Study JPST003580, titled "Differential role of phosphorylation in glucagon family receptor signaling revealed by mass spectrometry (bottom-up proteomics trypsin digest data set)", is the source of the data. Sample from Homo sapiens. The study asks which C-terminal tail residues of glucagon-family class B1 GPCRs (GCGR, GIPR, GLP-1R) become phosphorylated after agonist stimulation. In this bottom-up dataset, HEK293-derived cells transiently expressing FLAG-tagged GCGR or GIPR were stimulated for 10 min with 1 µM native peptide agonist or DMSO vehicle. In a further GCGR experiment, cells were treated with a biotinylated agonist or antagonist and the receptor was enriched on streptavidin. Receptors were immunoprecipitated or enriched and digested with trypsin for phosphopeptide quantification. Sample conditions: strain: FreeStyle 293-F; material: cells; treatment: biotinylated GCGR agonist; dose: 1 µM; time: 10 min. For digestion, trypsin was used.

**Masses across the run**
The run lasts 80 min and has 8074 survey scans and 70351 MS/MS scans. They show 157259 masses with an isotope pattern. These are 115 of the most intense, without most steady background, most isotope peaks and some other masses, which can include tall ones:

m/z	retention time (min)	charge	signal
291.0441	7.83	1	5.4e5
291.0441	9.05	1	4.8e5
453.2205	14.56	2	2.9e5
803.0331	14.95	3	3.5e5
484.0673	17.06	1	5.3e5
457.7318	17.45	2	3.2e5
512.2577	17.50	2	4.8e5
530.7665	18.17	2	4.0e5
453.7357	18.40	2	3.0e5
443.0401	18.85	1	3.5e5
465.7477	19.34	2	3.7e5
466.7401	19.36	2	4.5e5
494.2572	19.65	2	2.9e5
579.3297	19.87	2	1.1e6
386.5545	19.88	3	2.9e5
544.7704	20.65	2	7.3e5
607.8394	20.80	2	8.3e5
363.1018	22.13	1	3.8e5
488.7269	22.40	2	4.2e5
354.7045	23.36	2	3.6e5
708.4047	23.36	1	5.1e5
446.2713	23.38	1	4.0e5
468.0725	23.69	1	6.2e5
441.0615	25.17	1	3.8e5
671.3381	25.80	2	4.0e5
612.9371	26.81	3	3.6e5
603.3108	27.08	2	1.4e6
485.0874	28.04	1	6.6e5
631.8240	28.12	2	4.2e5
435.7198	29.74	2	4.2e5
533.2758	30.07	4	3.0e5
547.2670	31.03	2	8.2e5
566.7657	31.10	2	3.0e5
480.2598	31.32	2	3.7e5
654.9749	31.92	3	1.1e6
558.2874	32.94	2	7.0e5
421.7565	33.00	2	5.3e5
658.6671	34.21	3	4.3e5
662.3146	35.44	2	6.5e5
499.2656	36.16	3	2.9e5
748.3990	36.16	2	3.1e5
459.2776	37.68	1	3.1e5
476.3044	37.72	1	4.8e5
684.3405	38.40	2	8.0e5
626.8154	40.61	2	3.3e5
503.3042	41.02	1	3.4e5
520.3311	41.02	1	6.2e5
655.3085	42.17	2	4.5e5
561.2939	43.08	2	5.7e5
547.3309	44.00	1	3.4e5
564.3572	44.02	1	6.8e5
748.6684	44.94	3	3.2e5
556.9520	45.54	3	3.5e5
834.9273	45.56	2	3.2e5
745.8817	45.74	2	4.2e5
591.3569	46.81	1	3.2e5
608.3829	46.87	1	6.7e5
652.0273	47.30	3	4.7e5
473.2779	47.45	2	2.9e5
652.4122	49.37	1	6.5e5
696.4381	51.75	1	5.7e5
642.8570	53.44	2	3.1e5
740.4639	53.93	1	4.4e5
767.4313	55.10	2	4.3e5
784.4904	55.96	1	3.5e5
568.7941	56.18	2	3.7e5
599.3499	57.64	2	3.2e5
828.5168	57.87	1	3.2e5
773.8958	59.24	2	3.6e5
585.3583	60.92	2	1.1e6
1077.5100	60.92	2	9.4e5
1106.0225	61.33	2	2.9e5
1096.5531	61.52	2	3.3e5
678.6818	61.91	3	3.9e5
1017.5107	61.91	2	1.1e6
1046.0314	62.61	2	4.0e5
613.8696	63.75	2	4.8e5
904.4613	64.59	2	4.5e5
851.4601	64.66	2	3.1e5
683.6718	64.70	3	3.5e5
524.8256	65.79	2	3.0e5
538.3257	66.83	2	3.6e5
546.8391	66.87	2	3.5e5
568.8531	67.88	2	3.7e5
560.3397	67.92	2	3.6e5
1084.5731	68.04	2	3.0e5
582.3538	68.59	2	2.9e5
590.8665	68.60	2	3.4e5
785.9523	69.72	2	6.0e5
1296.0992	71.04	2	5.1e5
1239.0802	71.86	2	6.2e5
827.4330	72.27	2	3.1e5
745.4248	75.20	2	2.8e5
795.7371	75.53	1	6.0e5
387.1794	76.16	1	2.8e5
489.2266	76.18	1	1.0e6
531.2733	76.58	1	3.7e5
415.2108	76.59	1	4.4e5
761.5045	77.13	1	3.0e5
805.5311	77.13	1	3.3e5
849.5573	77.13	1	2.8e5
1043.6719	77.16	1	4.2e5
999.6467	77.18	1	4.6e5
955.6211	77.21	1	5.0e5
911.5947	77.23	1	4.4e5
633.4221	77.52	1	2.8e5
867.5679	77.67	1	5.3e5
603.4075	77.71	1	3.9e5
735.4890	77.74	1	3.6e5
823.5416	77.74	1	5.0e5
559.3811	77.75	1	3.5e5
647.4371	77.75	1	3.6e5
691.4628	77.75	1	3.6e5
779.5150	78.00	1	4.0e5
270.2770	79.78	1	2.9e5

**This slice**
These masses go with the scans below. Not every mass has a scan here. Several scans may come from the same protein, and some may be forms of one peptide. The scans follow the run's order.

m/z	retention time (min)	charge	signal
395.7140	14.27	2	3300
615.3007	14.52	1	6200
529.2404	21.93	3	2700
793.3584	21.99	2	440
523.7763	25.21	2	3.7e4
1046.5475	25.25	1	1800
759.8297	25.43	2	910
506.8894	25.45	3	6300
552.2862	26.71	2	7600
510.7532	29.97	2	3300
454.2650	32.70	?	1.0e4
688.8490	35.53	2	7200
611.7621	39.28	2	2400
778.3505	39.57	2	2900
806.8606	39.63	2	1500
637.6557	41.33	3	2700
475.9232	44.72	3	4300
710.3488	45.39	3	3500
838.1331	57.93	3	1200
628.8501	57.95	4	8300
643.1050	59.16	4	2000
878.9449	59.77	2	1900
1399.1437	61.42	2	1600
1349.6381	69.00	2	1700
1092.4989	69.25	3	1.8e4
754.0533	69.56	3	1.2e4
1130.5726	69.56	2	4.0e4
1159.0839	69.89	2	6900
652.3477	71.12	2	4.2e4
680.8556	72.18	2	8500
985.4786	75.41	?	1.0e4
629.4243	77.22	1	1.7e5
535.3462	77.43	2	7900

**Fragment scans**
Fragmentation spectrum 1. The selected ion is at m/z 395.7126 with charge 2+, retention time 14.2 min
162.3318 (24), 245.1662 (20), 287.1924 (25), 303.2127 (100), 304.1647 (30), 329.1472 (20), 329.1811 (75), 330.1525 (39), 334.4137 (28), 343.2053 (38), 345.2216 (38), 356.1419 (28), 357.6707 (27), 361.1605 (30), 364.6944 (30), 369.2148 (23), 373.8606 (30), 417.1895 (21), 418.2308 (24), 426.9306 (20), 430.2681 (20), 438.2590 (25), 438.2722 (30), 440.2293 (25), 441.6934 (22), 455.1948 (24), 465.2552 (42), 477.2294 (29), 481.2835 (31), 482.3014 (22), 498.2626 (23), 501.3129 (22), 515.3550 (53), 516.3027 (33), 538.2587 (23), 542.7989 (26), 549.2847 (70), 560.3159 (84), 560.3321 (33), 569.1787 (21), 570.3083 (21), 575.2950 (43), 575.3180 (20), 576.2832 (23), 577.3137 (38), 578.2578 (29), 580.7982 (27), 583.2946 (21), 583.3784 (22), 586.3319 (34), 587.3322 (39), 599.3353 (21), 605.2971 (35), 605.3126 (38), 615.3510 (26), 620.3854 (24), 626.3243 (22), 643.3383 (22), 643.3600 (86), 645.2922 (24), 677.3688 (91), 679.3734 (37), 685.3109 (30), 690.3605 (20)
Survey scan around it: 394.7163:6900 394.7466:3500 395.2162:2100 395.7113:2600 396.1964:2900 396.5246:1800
Top candidate: FGAPDKR - probable
Protein: Protein PRRC2A (PRRC2A, P48634)
Peaks accounted for: y2 303.2127, y5 586.3319, y6 643.3600, y4-NH3 498.2626, y6-NH3 626.3243

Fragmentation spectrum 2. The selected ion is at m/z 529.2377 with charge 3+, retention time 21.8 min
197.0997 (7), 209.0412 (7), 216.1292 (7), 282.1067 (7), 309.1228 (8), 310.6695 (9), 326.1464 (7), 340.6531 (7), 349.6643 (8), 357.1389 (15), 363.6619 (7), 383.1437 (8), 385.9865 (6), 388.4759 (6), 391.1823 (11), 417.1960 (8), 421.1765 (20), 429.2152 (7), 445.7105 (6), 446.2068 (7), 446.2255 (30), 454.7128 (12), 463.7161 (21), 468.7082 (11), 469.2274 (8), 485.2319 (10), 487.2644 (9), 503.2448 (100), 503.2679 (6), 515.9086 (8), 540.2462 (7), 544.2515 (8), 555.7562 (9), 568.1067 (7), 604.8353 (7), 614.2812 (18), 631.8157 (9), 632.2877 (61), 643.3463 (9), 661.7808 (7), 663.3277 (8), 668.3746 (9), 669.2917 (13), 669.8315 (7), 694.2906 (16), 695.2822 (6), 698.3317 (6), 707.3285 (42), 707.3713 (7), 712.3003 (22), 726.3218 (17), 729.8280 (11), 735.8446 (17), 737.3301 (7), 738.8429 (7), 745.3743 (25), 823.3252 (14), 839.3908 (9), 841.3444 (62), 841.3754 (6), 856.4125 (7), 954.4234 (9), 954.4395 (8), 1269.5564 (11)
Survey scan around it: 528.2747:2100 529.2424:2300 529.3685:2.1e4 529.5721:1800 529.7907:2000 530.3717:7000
Top candidate: DGGGRGPDELEGPDSK - probable
Protein: Protein PRRC2A (PRRC2A, P48634)
Peaks accounted for: y4 446.2255, y5 503.2448, y6 632.2877, y7 745.3743, y14++ 707.3285, y15++ 735.8446, b8 712.3003, b9 841.3444, b9++ 421.1765, b10 954.4234, y5-H2O 485.2319, y6-H2O 614.2812, y8-H2O 856.4125, y14-H2O++ 698.3317, b8-H2O 694.2906, b8-NH3 695.2822, b9-H2O 823.3252, b10-H2O++ 468.7082, int GPDS 357.1389

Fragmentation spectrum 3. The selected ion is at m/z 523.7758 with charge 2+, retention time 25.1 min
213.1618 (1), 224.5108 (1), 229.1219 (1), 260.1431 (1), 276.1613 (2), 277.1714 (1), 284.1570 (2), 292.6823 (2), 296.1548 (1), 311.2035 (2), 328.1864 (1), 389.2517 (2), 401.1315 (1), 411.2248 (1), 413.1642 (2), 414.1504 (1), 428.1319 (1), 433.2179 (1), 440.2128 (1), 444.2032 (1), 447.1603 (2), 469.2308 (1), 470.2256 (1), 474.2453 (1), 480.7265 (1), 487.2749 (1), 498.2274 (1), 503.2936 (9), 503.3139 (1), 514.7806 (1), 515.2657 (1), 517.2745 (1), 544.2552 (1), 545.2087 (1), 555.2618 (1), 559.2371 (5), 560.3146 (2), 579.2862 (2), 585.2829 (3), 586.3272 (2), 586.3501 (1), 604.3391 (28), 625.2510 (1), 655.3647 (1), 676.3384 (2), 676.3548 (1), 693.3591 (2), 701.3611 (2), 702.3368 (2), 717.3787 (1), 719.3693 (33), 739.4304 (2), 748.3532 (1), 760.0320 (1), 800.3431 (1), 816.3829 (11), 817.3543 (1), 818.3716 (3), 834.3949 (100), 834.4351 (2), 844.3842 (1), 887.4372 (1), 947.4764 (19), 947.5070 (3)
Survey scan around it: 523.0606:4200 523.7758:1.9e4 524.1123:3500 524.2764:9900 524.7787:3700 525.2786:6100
Top candidate: VIDDTNITR - confident
Protein: Keratin, type I cytoskeletal 18 (KRT18, P05783) (or a close relative)
Peaks accounted for: y2 276.1613, y3 389.2517, y4 503.2936, y5 604.3391, y6 719.3693, y7 834.3949, y8 947.4764, y8++ 474.2453, b2 213.1618, b3 328.1864, b5 544.2552, y5-H2O 586.3272, y6-H2O 701.3611, y6-NH3 702.3368, y7-H2O 816.3829, y7-NH3 817.3543, prec-H2O++ 514.7806, prec-NH3++ 515.2657

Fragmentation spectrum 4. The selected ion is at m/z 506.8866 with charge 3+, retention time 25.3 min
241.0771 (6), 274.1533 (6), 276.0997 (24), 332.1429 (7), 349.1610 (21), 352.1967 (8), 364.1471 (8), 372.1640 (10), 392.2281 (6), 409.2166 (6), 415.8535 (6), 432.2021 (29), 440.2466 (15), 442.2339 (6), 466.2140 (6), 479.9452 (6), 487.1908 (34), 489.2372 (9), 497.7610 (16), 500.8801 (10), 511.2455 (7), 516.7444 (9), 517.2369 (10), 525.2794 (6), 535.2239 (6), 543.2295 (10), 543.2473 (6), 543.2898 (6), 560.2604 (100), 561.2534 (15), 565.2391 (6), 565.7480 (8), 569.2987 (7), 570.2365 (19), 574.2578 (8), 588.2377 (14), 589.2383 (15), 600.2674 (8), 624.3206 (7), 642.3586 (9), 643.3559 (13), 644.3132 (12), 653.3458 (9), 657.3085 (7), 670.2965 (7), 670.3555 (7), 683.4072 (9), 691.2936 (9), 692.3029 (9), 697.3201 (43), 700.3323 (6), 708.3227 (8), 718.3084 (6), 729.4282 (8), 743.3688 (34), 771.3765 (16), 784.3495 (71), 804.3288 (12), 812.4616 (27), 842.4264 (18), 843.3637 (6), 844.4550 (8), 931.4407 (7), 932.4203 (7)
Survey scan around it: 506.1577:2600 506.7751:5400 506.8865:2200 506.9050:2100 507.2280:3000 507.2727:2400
Top candidate: HSFDTFSHQRPC(cam) - confident
Protein: Aldehyde dehydrogenase family 3 member A2 (ALDH3A2, P51648)
Peaks accounted for: y2 276.0997, y3 432.2021, y4 560.2604, y5 697.3201, y5++ 349.1610, y6 784.3495, y7++ 466.2140, y8++ 516.7444, y9++ 574.2578, y11++ 691.2936, b3 372.1640, b4 487.1908, b5 588.2377, y4-NH3 543.2295, y9-H2O++ 565.2391, y9-NH3++ 565.7480, b5-H2O 570.2365, b7-H2O 804.3288, b9-H2O++ 535.2239, prec-H2O+++ 500.8801, int FDT 364.1471

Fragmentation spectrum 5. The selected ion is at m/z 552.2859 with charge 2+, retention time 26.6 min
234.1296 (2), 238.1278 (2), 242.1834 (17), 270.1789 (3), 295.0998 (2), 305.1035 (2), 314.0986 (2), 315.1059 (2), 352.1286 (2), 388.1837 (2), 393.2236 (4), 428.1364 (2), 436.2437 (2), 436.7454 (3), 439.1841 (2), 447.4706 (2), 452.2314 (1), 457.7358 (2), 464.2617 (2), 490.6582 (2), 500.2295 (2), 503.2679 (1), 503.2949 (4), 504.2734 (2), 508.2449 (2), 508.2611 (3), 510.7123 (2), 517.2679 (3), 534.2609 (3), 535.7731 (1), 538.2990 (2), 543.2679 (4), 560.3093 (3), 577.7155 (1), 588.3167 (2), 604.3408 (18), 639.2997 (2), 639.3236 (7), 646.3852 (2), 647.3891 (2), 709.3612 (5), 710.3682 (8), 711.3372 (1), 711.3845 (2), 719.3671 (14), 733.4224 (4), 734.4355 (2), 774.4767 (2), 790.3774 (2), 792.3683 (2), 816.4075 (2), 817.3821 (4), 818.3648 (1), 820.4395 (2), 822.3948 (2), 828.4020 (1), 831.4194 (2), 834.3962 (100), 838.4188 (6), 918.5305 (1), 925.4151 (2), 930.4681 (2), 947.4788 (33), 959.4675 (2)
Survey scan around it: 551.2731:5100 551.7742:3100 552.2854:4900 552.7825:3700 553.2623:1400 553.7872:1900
Compared with scan 3, the neutral mass is about 57.02 Da heavier. The peaks in common include that scan's y4, y5, y6, y7 and y8. Moved by the same mass: that scan's b2 to 270.1789.
Top candidate: (cam)-VIDDTNITR - likely
Protein: Keratin, type I cytoskeletal 18 (KRT18, P05783) (or a close relative), if the peptide is right
Peaks accounted for: y4 503.2949, y5 604.3408, y6 719.3671, y7 834.3962, y8 947.4788, b2 270.1789, b4 500.2295, b7 828.4020, y7-NH3 817.3821, y8-NH3 930.4681, a2 242.1834

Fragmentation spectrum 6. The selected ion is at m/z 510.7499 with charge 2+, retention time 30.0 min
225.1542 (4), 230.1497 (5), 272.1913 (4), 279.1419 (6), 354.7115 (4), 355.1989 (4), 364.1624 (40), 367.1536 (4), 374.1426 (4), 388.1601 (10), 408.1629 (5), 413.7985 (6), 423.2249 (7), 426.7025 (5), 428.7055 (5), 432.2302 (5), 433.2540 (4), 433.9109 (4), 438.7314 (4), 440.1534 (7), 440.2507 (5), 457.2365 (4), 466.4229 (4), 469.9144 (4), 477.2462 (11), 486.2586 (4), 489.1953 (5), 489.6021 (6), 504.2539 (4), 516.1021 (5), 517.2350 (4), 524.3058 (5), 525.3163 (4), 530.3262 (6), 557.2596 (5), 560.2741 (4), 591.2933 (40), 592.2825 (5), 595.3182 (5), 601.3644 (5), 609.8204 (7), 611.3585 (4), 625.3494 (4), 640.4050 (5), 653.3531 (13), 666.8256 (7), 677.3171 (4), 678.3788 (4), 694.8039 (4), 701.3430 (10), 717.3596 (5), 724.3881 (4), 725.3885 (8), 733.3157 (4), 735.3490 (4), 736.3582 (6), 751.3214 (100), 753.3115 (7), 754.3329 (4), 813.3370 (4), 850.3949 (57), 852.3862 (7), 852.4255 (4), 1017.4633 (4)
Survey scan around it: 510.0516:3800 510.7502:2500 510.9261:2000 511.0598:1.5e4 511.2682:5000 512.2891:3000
Top candidate: GIVC(cam)NLC(cam)GK - confident
Protein: Zinc finger CCHC domain-containing protein 3 (ZCCHC3, Q9NUD5)
Peaks accounted for: y3 364.1624, y4 477.2462, y5 591.2933, y6 751.3214, y7 850.3949

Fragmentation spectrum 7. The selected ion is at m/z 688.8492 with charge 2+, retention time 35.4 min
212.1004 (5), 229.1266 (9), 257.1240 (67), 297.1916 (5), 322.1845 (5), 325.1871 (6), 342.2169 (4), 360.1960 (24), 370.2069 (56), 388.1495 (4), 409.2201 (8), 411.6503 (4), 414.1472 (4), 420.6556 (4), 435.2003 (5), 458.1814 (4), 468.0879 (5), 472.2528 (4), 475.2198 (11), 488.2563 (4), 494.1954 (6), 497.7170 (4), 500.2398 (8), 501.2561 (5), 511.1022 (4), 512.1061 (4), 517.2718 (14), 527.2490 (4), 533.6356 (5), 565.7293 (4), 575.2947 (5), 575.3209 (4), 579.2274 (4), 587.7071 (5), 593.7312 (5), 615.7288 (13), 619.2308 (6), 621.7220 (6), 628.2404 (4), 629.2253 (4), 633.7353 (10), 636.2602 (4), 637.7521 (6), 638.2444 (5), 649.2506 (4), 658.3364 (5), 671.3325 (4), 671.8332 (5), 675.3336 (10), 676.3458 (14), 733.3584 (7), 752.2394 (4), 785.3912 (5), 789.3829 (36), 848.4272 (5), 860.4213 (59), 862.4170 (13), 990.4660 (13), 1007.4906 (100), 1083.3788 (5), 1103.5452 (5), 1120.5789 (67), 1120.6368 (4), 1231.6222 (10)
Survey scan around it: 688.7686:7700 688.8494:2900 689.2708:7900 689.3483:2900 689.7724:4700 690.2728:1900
Top candidate: (cam)-AQIFANTVDNAR - likely
Protein: Keratin, type I cytoskeletal 18 (KRT18, P05783) (or a close relative), if the peptide is right
Peaks accounted for: y3 360.1960, y4 475.2198, y6 675.3336, y7 789.3829, y8 860.4213, y9 1007.4906, y10 1120.5789, b2 257.1240, b3 370.2069, b4 517.2718, y9-NH3 990.4660, y10-NH3 1103.5452, y11-NH3 1231.6222, b7-H2O 785.3912, a2 229.1266, a3 342.2169

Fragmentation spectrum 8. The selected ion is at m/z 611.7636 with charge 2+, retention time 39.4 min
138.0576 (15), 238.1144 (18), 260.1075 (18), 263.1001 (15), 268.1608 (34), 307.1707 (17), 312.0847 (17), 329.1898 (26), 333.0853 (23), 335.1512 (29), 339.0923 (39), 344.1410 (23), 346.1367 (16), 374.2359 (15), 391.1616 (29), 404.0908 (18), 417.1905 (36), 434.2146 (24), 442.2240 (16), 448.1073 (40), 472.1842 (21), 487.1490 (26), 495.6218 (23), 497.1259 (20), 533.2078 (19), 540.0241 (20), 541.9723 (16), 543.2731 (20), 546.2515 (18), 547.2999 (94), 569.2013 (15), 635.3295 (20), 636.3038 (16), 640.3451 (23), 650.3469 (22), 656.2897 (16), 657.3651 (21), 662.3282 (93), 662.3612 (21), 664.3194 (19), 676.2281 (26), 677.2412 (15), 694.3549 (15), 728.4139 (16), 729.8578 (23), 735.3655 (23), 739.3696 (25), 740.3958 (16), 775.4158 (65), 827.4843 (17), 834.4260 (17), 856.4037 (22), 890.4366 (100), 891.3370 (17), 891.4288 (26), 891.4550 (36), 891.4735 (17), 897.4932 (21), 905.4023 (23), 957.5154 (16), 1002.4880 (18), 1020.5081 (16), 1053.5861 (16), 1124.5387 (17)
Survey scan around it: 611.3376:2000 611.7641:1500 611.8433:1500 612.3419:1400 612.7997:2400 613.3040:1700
Top candidate: (cam)-DC(cam)DLDIVC(cam)R - probable
Protein: Aldehyde dehydrogenase family 3 member A2 (ALDH3A2, P51648)
Peaks accounted for: y2 335.1512, y3 434.2146, y4 547.2999, y5 662.3282, y6 775.4158, y7 890.4366, b2 333.0853, b3 448.1073, b5 676.2281, y3-NH3 417.1905

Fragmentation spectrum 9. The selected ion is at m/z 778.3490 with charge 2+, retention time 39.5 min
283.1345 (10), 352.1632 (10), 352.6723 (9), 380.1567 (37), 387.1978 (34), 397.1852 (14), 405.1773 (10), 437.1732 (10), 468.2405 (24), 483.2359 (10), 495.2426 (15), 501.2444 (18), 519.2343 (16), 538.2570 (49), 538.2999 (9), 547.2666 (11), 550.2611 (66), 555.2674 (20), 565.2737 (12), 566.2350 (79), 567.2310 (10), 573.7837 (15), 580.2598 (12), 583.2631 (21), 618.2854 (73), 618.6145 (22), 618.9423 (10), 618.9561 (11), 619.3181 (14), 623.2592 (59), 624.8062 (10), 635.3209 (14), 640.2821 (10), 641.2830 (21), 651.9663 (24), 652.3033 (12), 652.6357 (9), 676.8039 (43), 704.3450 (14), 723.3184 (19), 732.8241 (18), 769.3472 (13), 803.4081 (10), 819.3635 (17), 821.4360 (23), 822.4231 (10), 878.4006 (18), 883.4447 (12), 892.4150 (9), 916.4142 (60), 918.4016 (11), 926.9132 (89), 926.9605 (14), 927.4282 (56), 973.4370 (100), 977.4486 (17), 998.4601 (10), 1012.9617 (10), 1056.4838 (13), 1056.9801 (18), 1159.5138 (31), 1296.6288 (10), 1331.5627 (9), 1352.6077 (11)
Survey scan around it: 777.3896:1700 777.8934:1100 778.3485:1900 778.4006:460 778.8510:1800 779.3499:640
Top candidate: GPAGNWGPPGDYPDR - confident
Protein: Protein PRRC2A (PRRC2A, P48634)
Peaks accounted for: y3 387.1978, y4 550.2611, y7 819.3635, y8 916.4142, y9 973.4370, y10 1159.5138, y10++ 580.2598, b5 397.1852, b6 583.2631, b7 640.2821, b5-NH3 380.1567, b6-NH3 566.2350, b7-NH3 623.2592, a6 555.2674, prec-H2O++ 769.3472

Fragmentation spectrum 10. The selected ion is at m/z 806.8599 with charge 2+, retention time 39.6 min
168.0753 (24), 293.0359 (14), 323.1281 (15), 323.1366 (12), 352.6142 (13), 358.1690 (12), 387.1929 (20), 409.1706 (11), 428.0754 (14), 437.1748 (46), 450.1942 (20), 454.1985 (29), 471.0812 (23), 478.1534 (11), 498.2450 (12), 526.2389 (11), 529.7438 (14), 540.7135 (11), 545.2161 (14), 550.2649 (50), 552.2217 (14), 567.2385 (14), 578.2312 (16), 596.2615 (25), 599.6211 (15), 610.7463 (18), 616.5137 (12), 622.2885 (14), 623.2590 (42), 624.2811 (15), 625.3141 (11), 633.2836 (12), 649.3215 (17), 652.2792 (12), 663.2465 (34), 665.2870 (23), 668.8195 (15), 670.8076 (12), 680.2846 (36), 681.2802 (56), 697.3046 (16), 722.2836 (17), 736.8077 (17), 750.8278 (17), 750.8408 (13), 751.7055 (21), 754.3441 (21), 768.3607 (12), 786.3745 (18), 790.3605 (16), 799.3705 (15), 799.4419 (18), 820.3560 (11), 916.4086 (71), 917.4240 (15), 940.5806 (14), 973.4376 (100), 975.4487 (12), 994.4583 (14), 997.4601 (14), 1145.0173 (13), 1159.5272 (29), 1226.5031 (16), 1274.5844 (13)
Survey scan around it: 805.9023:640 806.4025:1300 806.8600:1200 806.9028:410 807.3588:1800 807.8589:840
Top candidate: (cam)-GPAGNWGPPGDYPDR - unlikely
Protein: Protein PRRC2A (PRRC2A, P48634), if the peptide is right
Peaks accounted for: y3 387.1929, y4 550.2649, y5 665.2870, y8 916.4086, y9 973.4376, y10 1159.5272, b5 454.1985, b7 697.3046, b12 1226.5031, y8-NH3++ 450.1942, b5-NH3 437.1748, b6-NH3 623.2590, b7-NH3 680.2846, int PAGNW 526.2389

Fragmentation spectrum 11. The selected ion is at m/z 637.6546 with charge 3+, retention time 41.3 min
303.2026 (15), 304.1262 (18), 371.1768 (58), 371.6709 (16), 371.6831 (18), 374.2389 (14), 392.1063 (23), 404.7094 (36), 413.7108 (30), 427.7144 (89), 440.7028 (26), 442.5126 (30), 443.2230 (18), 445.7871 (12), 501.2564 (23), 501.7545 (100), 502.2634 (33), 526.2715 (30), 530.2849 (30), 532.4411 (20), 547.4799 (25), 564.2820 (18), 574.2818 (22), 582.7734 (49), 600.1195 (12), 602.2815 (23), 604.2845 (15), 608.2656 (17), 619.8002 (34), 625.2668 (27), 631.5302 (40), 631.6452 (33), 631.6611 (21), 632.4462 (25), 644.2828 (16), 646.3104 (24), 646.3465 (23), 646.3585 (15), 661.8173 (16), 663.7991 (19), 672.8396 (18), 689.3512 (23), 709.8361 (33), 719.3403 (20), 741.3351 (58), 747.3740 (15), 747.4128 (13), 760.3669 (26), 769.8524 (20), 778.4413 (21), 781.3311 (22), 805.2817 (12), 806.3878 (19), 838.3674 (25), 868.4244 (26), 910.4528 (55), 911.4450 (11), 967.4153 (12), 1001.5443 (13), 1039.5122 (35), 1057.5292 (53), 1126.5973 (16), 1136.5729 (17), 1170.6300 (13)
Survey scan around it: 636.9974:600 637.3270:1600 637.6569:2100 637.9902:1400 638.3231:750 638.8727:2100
Top candidate: (cam)-QRFDHIFYTGNTAVGK - possible; or QRFD(cam)HIFYTGNTAVGK - unlikely; or QRFDH(cam)IFYTGNTAVGK - unlikely
Too few site-determining ions to place the modification firmly.
Protein: Aldehyde dehydrogenase family 3 member A2 (ALDH3A2, P51648), if the peptide is right
Peaks accounted for, assuming the first: y3 303.2026, y4 374.2389, y7 646.3465, y8 747.4128, y9 910.4528, y10 1057.5292, y11 1170.6300, b4 604.2845, b5 741.3351, b5++ 371.1768, b6++ 427.7144, b7++ 501.2564, b8++ 582.7734, b10++ 661.8173, y10-H2O 1039.5122, b11-H2O++ 709.8361, b12-H2O++ 760.3669, prec-H2O+++ 631.6452

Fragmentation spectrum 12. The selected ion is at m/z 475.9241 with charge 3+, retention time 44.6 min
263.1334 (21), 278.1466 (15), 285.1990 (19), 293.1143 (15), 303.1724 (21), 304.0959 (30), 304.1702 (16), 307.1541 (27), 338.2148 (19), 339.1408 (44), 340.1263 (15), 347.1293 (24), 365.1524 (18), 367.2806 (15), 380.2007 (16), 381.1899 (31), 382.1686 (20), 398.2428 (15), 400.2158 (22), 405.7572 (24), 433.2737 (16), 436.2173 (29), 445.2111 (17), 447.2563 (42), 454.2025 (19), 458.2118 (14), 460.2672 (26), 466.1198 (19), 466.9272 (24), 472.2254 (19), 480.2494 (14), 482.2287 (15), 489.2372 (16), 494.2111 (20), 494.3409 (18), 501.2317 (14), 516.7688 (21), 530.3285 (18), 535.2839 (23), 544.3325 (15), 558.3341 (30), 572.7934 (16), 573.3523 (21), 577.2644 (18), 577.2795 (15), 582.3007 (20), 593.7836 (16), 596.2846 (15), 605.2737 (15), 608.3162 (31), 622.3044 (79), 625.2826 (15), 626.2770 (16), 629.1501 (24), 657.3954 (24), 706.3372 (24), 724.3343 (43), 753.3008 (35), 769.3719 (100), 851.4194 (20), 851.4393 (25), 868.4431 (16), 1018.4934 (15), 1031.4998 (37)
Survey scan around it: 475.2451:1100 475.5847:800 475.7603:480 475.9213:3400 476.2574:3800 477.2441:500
Top candidate: PLALYVFSHNHK - confident
Protein: Aldehyde dehydrogenase family 3 member A2 (ALDH3A2, P51648)
Peaks accounted for: y5 622.3044, y6 769.3719, y7 868.4431, y8 1031.4998, y9++ 572.7934, y10++ 608.3162, b5 558.3341, b6 657.3954, y3-H2O 380.2007, y3-NH3 381.1899, y5-NH3 605.2737, y7-NH3 851.4194, a5 530.3285, int SHN 339.1408, int ALYV 447.2563

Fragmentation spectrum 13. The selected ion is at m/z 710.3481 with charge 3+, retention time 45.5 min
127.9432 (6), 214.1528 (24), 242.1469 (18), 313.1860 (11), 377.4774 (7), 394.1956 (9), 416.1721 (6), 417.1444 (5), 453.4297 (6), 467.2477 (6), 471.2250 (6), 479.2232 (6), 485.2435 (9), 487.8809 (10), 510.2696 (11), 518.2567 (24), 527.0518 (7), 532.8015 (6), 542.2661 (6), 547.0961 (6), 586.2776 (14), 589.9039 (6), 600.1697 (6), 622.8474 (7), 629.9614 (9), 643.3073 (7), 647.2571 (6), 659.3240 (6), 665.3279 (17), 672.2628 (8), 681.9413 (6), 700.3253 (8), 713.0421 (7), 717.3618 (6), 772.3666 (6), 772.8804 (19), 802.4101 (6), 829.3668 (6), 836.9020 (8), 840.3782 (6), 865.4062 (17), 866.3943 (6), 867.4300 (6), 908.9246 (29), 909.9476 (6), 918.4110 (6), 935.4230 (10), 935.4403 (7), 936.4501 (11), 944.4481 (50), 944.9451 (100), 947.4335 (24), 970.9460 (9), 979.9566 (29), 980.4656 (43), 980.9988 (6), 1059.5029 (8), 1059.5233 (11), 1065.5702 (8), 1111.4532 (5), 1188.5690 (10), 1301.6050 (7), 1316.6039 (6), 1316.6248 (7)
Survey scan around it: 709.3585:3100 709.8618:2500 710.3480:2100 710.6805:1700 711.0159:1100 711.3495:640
Top candidate: (cam)-LAASGEGGLQELSGHFENQK - probable
Protein: Drebrin (DBN1, Q16643)
Peaks accounted for: y4 518.2567, y5 665.3279, y9 1059.5233, y10 1188.5690, y11 1316.6248, y14++ 772.3666, y15++ 836.9020, y16++ 865.4062, y17++ 908.9246, y18++ 944.4481, y18+++ 629.9614, y19++ 979.9566, b2 242.1469, b3 313.1860, b6 586.2776, b7 643.3073, b8 700.3253, y18-H2O++ 935.4403, y19-H2O++ 970.9460, a2 214.1528, y18++ isotope 944.9451, y19++ isotope 980.4656

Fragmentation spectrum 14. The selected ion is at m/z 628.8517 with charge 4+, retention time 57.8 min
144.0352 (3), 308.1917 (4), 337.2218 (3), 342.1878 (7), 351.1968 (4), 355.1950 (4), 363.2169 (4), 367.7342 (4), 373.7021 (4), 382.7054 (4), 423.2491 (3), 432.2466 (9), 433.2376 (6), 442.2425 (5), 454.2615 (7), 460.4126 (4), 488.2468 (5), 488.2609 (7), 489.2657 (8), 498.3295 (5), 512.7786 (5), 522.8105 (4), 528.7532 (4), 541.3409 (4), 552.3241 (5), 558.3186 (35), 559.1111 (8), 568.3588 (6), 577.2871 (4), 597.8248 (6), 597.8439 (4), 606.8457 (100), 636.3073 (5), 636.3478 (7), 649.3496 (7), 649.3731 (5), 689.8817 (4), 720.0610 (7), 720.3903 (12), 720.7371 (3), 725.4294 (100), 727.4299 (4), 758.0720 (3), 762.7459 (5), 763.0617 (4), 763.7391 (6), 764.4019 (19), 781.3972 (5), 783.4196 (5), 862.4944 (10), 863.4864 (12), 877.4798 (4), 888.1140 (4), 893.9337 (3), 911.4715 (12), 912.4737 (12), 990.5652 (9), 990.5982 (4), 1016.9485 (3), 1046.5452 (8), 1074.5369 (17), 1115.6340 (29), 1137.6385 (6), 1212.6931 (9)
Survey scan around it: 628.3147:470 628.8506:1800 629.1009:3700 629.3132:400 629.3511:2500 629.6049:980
Top candidate: LLQGRPPLDFYPPGVHPSGLVPR - probable
Protein: Protein PRRC2A (PRRC2A, P48634)
Peaks accounted for: y5 541.3409, y7 725.4294, y7++ 363.2169, y8 862.4944, y11 1115.6340, y11++ 558.3186, y12 1212.6931, y12++ 606.8457, y20+++ 720.0610, y21+++ 762.7459, b5 568.3588, b9 990.5652, b10 1137.6385, y12-H2O++ 597.8439, b3-H2O 337.2218, int QGR 342.1878, int PSGL 355.1950, int PPGVH 488.2609, int PLDFY 636.3073, y20+++ isotope 720.3903

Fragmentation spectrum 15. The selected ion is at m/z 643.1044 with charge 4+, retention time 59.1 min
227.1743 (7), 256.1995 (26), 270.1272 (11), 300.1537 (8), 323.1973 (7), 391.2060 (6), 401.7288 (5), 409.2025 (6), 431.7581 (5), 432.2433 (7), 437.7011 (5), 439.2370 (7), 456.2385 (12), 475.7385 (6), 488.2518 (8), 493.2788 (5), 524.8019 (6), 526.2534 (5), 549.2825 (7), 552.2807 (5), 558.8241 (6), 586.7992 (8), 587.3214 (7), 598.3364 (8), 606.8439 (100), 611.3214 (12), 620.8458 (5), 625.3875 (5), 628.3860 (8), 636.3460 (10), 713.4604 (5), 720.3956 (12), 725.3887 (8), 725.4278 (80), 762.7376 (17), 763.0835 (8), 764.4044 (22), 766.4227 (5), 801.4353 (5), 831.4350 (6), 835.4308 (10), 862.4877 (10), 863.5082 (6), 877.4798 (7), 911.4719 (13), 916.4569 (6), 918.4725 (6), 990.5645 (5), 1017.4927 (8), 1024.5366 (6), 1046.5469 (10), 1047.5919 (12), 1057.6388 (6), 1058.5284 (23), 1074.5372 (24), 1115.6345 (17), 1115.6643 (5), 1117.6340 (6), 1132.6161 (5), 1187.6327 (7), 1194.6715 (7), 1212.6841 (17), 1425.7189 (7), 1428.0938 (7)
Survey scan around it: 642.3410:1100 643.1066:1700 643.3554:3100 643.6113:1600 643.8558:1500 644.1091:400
Top candidate: none found

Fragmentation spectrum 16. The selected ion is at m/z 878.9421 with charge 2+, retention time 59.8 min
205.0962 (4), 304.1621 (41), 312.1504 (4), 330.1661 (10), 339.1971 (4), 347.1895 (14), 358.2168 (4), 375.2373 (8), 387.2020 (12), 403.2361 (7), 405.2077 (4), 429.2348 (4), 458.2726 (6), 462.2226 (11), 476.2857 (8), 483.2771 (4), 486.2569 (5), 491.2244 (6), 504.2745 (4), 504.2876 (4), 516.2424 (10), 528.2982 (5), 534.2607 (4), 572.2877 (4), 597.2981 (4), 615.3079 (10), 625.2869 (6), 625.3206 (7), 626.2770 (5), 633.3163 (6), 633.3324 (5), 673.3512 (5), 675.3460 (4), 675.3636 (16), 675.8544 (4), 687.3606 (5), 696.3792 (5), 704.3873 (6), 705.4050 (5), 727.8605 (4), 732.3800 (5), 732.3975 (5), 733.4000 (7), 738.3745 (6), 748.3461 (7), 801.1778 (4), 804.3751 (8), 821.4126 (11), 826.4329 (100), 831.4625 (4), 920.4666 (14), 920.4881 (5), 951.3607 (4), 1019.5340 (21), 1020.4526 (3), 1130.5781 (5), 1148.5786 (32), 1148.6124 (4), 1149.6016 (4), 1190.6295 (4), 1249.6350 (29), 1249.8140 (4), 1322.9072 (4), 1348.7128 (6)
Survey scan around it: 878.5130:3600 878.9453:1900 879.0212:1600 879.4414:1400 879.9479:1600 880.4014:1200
Top candidate: unidentified

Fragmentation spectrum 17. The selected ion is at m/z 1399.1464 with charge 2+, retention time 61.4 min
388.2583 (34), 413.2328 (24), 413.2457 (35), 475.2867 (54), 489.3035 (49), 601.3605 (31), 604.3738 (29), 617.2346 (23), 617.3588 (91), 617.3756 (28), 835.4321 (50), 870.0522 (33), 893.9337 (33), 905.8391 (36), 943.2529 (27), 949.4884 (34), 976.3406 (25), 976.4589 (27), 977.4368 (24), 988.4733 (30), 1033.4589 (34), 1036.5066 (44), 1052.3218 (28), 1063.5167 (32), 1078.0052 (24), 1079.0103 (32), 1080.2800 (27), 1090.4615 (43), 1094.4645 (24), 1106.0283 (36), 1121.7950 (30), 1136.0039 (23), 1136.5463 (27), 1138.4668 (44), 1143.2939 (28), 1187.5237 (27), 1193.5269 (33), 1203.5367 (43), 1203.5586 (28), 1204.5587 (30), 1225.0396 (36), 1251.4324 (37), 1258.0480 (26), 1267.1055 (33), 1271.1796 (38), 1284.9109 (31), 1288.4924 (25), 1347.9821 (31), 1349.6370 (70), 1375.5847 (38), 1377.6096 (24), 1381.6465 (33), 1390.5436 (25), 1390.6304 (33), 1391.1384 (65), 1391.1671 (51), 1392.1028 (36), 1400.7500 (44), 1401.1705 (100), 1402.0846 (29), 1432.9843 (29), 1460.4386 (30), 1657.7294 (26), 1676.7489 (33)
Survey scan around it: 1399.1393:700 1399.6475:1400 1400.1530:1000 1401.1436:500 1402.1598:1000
Top candidate: (cam)-LLEDGEDFNLGDALDSSNSMQTIQK - unlikely
Protein: Keratin, type I cytoskeletal 18 (KRT18, P05783) (or a close relative), if the peptide is right
Peaks accounted for: y3 388.2583, y4 489.3035, y5 617.3588, y7 835.4321, y8 949.4884, y9 1036.5066, b3 413.2457, b9 1090.4615, b10 1203.5586, b12 1375.5847, y18-NH3++ 976.4589, y19-H2O++ 1033.4589, b15-NH3 1657.7294, prec-NH3++ 1390.6304, b10 isotope 1204.5587, prec-NH3++ isotope 1391.1384

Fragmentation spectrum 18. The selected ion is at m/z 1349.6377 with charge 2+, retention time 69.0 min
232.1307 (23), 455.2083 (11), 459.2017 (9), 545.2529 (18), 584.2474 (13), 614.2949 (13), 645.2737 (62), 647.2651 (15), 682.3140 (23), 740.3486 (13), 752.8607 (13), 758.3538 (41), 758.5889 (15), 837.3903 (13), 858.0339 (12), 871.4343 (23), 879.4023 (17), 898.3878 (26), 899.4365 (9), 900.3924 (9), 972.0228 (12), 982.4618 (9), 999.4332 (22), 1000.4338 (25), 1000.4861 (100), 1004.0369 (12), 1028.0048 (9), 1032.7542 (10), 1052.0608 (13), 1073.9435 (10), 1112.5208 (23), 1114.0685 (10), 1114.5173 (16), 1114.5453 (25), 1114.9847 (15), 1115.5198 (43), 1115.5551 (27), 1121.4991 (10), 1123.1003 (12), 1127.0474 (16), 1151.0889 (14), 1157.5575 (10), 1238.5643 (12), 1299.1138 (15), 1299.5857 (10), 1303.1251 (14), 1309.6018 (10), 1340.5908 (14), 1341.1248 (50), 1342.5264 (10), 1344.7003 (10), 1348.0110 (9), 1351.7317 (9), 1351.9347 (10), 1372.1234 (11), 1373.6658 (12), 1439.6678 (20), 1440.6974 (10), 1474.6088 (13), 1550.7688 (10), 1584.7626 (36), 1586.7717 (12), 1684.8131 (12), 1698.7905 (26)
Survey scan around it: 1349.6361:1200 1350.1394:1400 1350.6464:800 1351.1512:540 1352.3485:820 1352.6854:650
Top candidate: (cam)-LSEEEILENPDLFLTSEATDYGR - likely
Protein: Reticulocalbin-2 (RCN2, Q14257), if the peptide is right
Peaks accounted for: y6 682.3140, y8 898.3878, y9 999.4332, y10 1112.5208, y14 1584.7626, y15 1698.7905, b5 645.2737, b6 758.3538, b7 871.4343, b8 1000.4861, b9 1114.5173, b12 1439.6678, b13 1586.7717, b6-H2O 740.3486, b8-H2O 982.4618, b11-NH3 1309.6018, prec-NH3++ 1341.1248, y9 isotope 1000.4338

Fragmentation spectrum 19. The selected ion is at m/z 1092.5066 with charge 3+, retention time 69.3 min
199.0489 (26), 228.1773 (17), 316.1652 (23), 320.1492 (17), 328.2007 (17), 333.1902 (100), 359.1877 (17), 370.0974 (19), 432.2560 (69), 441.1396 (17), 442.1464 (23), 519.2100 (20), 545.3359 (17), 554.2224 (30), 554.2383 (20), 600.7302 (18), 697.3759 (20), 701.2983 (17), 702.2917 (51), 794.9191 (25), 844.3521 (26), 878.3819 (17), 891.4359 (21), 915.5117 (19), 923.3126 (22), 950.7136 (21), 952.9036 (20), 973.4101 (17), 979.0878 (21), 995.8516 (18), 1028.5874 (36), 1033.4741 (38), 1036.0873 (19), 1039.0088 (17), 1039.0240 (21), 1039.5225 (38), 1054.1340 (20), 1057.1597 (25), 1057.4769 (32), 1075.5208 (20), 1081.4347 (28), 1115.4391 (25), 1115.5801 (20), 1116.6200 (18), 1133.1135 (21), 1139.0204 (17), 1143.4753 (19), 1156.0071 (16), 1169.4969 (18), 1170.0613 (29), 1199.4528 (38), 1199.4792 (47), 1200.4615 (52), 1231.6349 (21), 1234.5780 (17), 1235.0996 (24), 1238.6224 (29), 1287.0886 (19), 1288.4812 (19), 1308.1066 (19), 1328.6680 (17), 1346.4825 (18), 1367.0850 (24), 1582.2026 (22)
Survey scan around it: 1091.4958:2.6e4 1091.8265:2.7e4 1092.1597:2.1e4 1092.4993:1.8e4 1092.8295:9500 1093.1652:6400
Top candidate: YMNC(cam)GQTC(cam)IAPDYILC(cam)EASLQNQIVWK - probable
Protein: Aldehyde dehydrogenase family 3 member A2 (ALDH3A2, P51648)
Peaks accounted for: y2 333.1902, y3 432.2560, y4 545.3359, y7 915.5117, y8 1028.5874, y13++ 794.9191, y17++ 1039.0240, b10 1199.4528, y2-NH3 316.1652, y17++ isotope 1039.5225, b10 isotope 1200.4615

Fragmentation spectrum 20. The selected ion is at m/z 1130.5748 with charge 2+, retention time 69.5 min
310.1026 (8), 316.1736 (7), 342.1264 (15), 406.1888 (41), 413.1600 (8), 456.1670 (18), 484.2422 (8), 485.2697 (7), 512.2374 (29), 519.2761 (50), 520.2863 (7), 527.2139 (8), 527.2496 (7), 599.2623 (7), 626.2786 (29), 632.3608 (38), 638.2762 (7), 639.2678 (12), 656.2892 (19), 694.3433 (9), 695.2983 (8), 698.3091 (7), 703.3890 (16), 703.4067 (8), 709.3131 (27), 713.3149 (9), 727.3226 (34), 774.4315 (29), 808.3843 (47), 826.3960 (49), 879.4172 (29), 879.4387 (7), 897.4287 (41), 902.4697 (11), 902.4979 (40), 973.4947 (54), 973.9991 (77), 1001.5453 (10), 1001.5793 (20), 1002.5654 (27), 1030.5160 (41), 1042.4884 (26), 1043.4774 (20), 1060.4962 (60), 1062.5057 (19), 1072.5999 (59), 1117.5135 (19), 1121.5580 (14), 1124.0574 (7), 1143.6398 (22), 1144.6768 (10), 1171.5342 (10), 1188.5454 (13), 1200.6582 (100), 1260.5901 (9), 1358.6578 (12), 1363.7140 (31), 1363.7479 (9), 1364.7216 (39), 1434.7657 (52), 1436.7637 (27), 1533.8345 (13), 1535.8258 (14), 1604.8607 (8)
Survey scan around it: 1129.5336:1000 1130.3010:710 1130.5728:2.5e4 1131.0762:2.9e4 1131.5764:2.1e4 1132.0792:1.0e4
Top candidate: SINPDEAVAYGAAVQAAILSGDK - confident
Protein: Heat shock cognate 71 kDa protein (HSPA8, P11142)
Peaks accounted for: y4 406.1888, y5 519.2761, y6 632.3608, y7 703.4067, y8 774.4315, y9 902.4979, y10 1001.5793, y11 1072.5999, y12 1143.6398, y13 1200.6582, y14 1363.7140, y15 1434.7657, y16 1533.8345, y17 1604.8607, y20++ 973.4947, y21++ 1030.5160, b5 527.2496, b6 656.2892, b7 727.3226, b8 826.3960, b9 897.4287, b10 1060.4962, b11 1117.5135, b12 1188.5454, b14 1358.6578, b6-H2O 638.2762, b6-NH3 639.2678, b7-H2O 709.3131, b8-H2O 808.3843, b9-H2O 879.4172, b10-H2O 1042.4884, b10-NH3 1043.4774, b12-NH3 1171.5342, prec-H2O++ 1121.5580, int PDE 342.1264, int PDEAV 512.2374, y20++ isotope 973.9991, y14 isotope 1364.7216

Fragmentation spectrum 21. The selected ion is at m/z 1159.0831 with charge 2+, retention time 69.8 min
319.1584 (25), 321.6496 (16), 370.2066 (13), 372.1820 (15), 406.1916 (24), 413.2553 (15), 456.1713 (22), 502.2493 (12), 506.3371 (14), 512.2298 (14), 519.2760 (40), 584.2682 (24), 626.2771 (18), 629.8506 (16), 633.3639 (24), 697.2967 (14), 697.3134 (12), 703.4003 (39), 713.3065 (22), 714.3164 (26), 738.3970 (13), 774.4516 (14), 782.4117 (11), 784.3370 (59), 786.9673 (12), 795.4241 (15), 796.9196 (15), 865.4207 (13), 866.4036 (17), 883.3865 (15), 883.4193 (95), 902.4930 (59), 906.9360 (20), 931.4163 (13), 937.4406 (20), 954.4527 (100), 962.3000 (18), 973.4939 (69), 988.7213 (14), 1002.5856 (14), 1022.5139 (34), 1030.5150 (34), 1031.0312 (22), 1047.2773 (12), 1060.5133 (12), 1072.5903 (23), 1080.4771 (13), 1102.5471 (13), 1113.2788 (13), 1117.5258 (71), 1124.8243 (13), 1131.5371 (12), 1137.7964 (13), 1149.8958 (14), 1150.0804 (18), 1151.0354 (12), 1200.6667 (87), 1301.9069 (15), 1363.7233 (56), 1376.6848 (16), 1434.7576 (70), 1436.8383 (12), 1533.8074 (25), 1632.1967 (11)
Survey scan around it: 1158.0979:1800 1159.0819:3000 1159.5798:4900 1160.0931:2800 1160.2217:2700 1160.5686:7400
Compared with scan 20, the neutral mass is about 57.02 Da heavier. Recurring here: scan 20's y9, y11, y13, y14, y15, y16, y20++ and y21++. Shifted by that mass: scan 20's b5 to 584.2682, b6 to 713.3065, b7 to 784.3370, b8 to 883.4193, b9 to 954.4527.
Top candidate: (cam)-SINPDEAVAYGAAVQAAILSGDK - likely
Protein: Heat shock cognate 71 kDa protein (HSPA8, P11142), if the peptide is right
Peaks accounted for: y3 319.1584, y4 406.1916, y5 519.2760, y7 703.4003, y9 902.4930, y11 1072.5903, y13 1200.6667, y14 1363.7233, y15 1434.7576, y16 1533.8074, y20++ 973.4939, y21++ 1030.5150, b3 372.1820, b5 584.2682, b6 713.3065, b7 784.3370, b8 883.4193, b9 954.4527, b10 1117.5258, y5-NH3 502.2493, b8-H2O 865.4207, b8-NH3 866.4036, b9-NH3 937.4406, prec-H2O++ 1150.0804, int AAVQ 370.2066, int NPDE 456.1713, int PDEAV 512.2298

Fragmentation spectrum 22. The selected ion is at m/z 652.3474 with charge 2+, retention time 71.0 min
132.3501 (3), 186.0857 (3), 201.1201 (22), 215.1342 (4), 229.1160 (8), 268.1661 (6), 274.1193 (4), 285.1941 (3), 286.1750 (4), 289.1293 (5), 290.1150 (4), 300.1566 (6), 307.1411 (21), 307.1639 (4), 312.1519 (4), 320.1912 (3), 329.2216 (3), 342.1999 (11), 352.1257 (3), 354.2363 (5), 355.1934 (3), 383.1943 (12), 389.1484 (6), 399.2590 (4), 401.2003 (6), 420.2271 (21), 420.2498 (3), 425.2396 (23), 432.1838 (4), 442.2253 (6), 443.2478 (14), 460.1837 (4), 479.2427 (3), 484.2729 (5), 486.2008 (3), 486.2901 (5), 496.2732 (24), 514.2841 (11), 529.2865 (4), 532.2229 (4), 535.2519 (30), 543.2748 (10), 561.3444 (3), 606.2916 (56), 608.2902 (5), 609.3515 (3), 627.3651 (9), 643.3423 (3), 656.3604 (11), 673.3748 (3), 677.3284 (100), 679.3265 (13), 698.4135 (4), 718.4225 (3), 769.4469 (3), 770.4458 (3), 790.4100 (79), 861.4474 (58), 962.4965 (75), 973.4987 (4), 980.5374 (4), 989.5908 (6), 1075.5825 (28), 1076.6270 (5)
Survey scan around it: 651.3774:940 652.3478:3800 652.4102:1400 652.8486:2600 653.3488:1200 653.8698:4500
Top candidate: DILTAIAADLC(cam)K - confident
Protein: Aldehyde dehydrogenase family 3 member A2 (ALDH3A2, P51648)
Peaks accounted for: y2 307.1411, y3 420.2271, y4 535.2519, y5 606.2916, y6 677.3284, y7 790.4100, y8 861.4474, y9 962.4965, y10 1075.5825, b2 229.1160, b3 342.1999, b4 443.2478, b5 514.2841, b6 627.3651, b7 698.4135, b8 769.4469, y2-H2O 289.1293, y2-NH3 290.1150, y10-H2O++ 529.2865, b4-H2O 425.2396, b5-H2O 496.2732, b6-H2O 609.3515, a2 201.1201, a5 486.2901, prec-H2O++ 643.3423, int LTA-H2O 268.1661, int LC(cam) 274.1193, int LTA 286.1750, int ADL 300.1566, int DLC(cam) 389.1484, int ILTA 399.2590, int ADLC(cam) 460.1837

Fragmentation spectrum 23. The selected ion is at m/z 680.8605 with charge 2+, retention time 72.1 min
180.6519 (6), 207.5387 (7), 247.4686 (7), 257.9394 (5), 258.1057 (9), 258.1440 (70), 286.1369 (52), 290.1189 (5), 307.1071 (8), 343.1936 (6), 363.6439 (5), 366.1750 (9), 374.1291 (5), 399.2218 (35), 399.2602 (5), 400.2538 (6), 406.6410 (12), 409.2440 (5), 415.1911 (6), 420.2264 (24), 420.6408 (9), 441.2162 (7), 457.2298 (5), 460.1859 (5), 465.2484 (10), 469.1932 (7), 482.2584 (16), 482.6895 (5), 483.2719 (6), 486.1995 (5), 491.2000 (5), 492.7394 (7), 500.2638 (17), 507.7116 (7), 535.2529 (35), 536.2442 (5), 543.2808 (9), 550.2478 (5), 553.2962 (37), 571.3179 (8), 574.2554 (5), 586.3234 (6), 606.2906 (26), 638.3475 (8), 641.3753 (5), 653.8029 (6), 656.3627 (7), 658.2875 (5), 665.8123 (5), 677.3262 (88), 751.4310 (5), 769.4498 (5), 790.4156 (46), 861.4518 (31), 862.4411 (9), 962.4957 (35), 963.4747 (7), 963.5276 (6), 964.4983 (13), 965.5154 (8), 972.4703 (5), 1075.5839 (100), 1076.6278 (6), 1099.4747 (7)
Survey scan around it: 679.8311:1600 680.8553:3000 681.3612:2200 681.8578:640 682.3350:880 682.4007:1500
Relative to scan 22, this peptide measures about 57.03 Da heavier. Recurring here: scan 22's y3, y4, y5, y6, y7, y8, y9 and y10. Shifted by that mass: that scan's b2 to 286.1369, b3 to 399.2218, b4 to 500.2638, b5 to 571.3179.
Top candidate: (cam)-DILTAIAADLC(cam)K - likely
Protein: Aldehyde dehydrogenase family 3 member A2 (ALDH3A2, P51648), if the peptide is right
Peaks accounted for: y3 420.2264, y4 535.2529, y5 606.2906, y6 677.3262, y7 790.4156, y8 861.4518, y9 962.4957, y10 1075.5839, b2 286.1369, b3 399.2218, b4 500.2638, b5 571.3179, y2-NH3 290.1189, y11-NH3++ 586.3234, b4-H2O 482.2584, b5-H2O 553.2962, a2 258.1440, int AAD 258.1057, int ILTA 399.2602, int ADLC(cam) 460.1859

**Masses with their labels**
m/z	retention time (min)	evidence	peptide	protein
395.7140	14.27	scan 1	FGAPDKR	PRRC2A
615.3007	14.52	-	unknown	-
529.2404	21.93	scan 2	DGGGRGPDELEGPDSK	PRRC2A
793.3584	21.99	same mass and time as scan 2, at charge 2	DGGGRGPDELEGPDSK	PRRC2A
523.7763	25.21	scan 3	VIDDTNITR	KRT18 (or a close relative)
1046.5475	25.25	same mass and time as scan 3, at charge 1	VIDDTNITR	KRT18 (or a close relative)
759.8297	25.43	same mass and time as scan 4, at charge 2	HSFDTFSHQRPC(cam)	ALDH3A2
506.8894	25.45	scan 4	HSFDTFSHQRPC(cam)	ALDH3A2
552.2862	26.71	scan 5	(cam)-VIDDTNITR (uncertain)	KRT18 (or a close relative), if the peptide is right
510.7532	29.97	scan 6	GIVC(cam)NLC(cam)GK	ZCCHC3
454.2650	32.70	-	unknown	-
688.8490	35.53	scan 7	(cam)-AQIFANTVDNAR (uncertain)	KRT18 (or a close relative), if the peptide is right
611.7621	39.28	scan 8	(cam)-DC(cam)DLDIVC(cam)R	ALDH3A2
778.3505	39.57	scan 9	GPAGNWGPPGDYPDR	PRRC2A
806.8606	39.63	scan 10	(cam)-GPAGNWGPPGDYPDR (only a guess)	PRRC2A, if the peptide is right
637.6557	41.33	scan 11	(cam)-QRFDHIFYTGNTAVGK (uncertain)	ALDH3A2, if the peptide is right
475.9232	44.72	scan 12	PLALYVFSHNHK	ALDH3A2
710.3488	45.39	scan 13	(cam)-LAASGEGGLQELSGHFENQK	DBN1
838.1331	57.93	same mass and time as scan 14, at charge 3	LLQGRPPLDFYPPGVHPSGLVPR	PRRC2A
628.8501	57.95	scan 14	LLQGRPPLDFYPPGVHPSGLVPR	PRRC2A
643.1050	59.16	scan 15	unknown	-
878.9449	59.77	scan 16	unknown	-
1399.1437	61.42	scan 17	(cam)-LLEDGEDFNLGDALDSSNSMQTIQK (only a guess)	KRT18 (or a close relative), if the peptide is right
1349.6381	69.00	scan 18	(cam)-LSEEEILENPDLFLTSEATDYGR (uncertain)	RCN2, if the peptide is right
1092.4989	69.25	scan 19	YMNC(cam)GQTC(cam)IAPDYILC(cam)EASLQNQIVWK	ALDH3A2
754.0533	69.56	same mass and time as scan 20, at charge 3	SINPDEAVAYGAAVQAAILSGDK	HSPA8
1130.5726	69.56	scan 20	SINPDEAVAYGAAVQAAILSGDK	HSPA8
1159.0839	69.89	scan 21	(cam)-SINPDEAVAYGAAVQAAILSGDK (uncertain)	HSPA8, if the peptide is right
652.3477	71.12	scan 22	DILTAIAADLC(cam)K	ALDH3A2
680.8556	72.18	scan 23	(cam)-DILTAIAADLC(cam)K (uncertain)	ALDH3A2, if the peptide is right
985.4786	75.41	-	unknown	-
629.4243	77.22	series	likely an ethoxylated polymer, one of a series 44.026 Da apart in neutral mass	-
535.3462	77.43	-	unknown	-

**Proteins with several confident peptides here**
- Scans 1, 2, 9 and 14: 4 peptides of Protein PRRC2A (PRRC2A, P48634). These scans cover residues 209-224, 418-432, 497-503 and 734-756 of its 2157 residues. Scan 10 may belong here too.
- Scans 4, 8, 12, 19 and 22: 5 peptides of Aldehyde dehydrogenase family 3 member A2 (ALDH3A2, P51648). These scans cover residues 40-51, 219-227, 234-260, 358-369 and 414-425 of its 485 residues. Scans 11 and 23 may belong here too.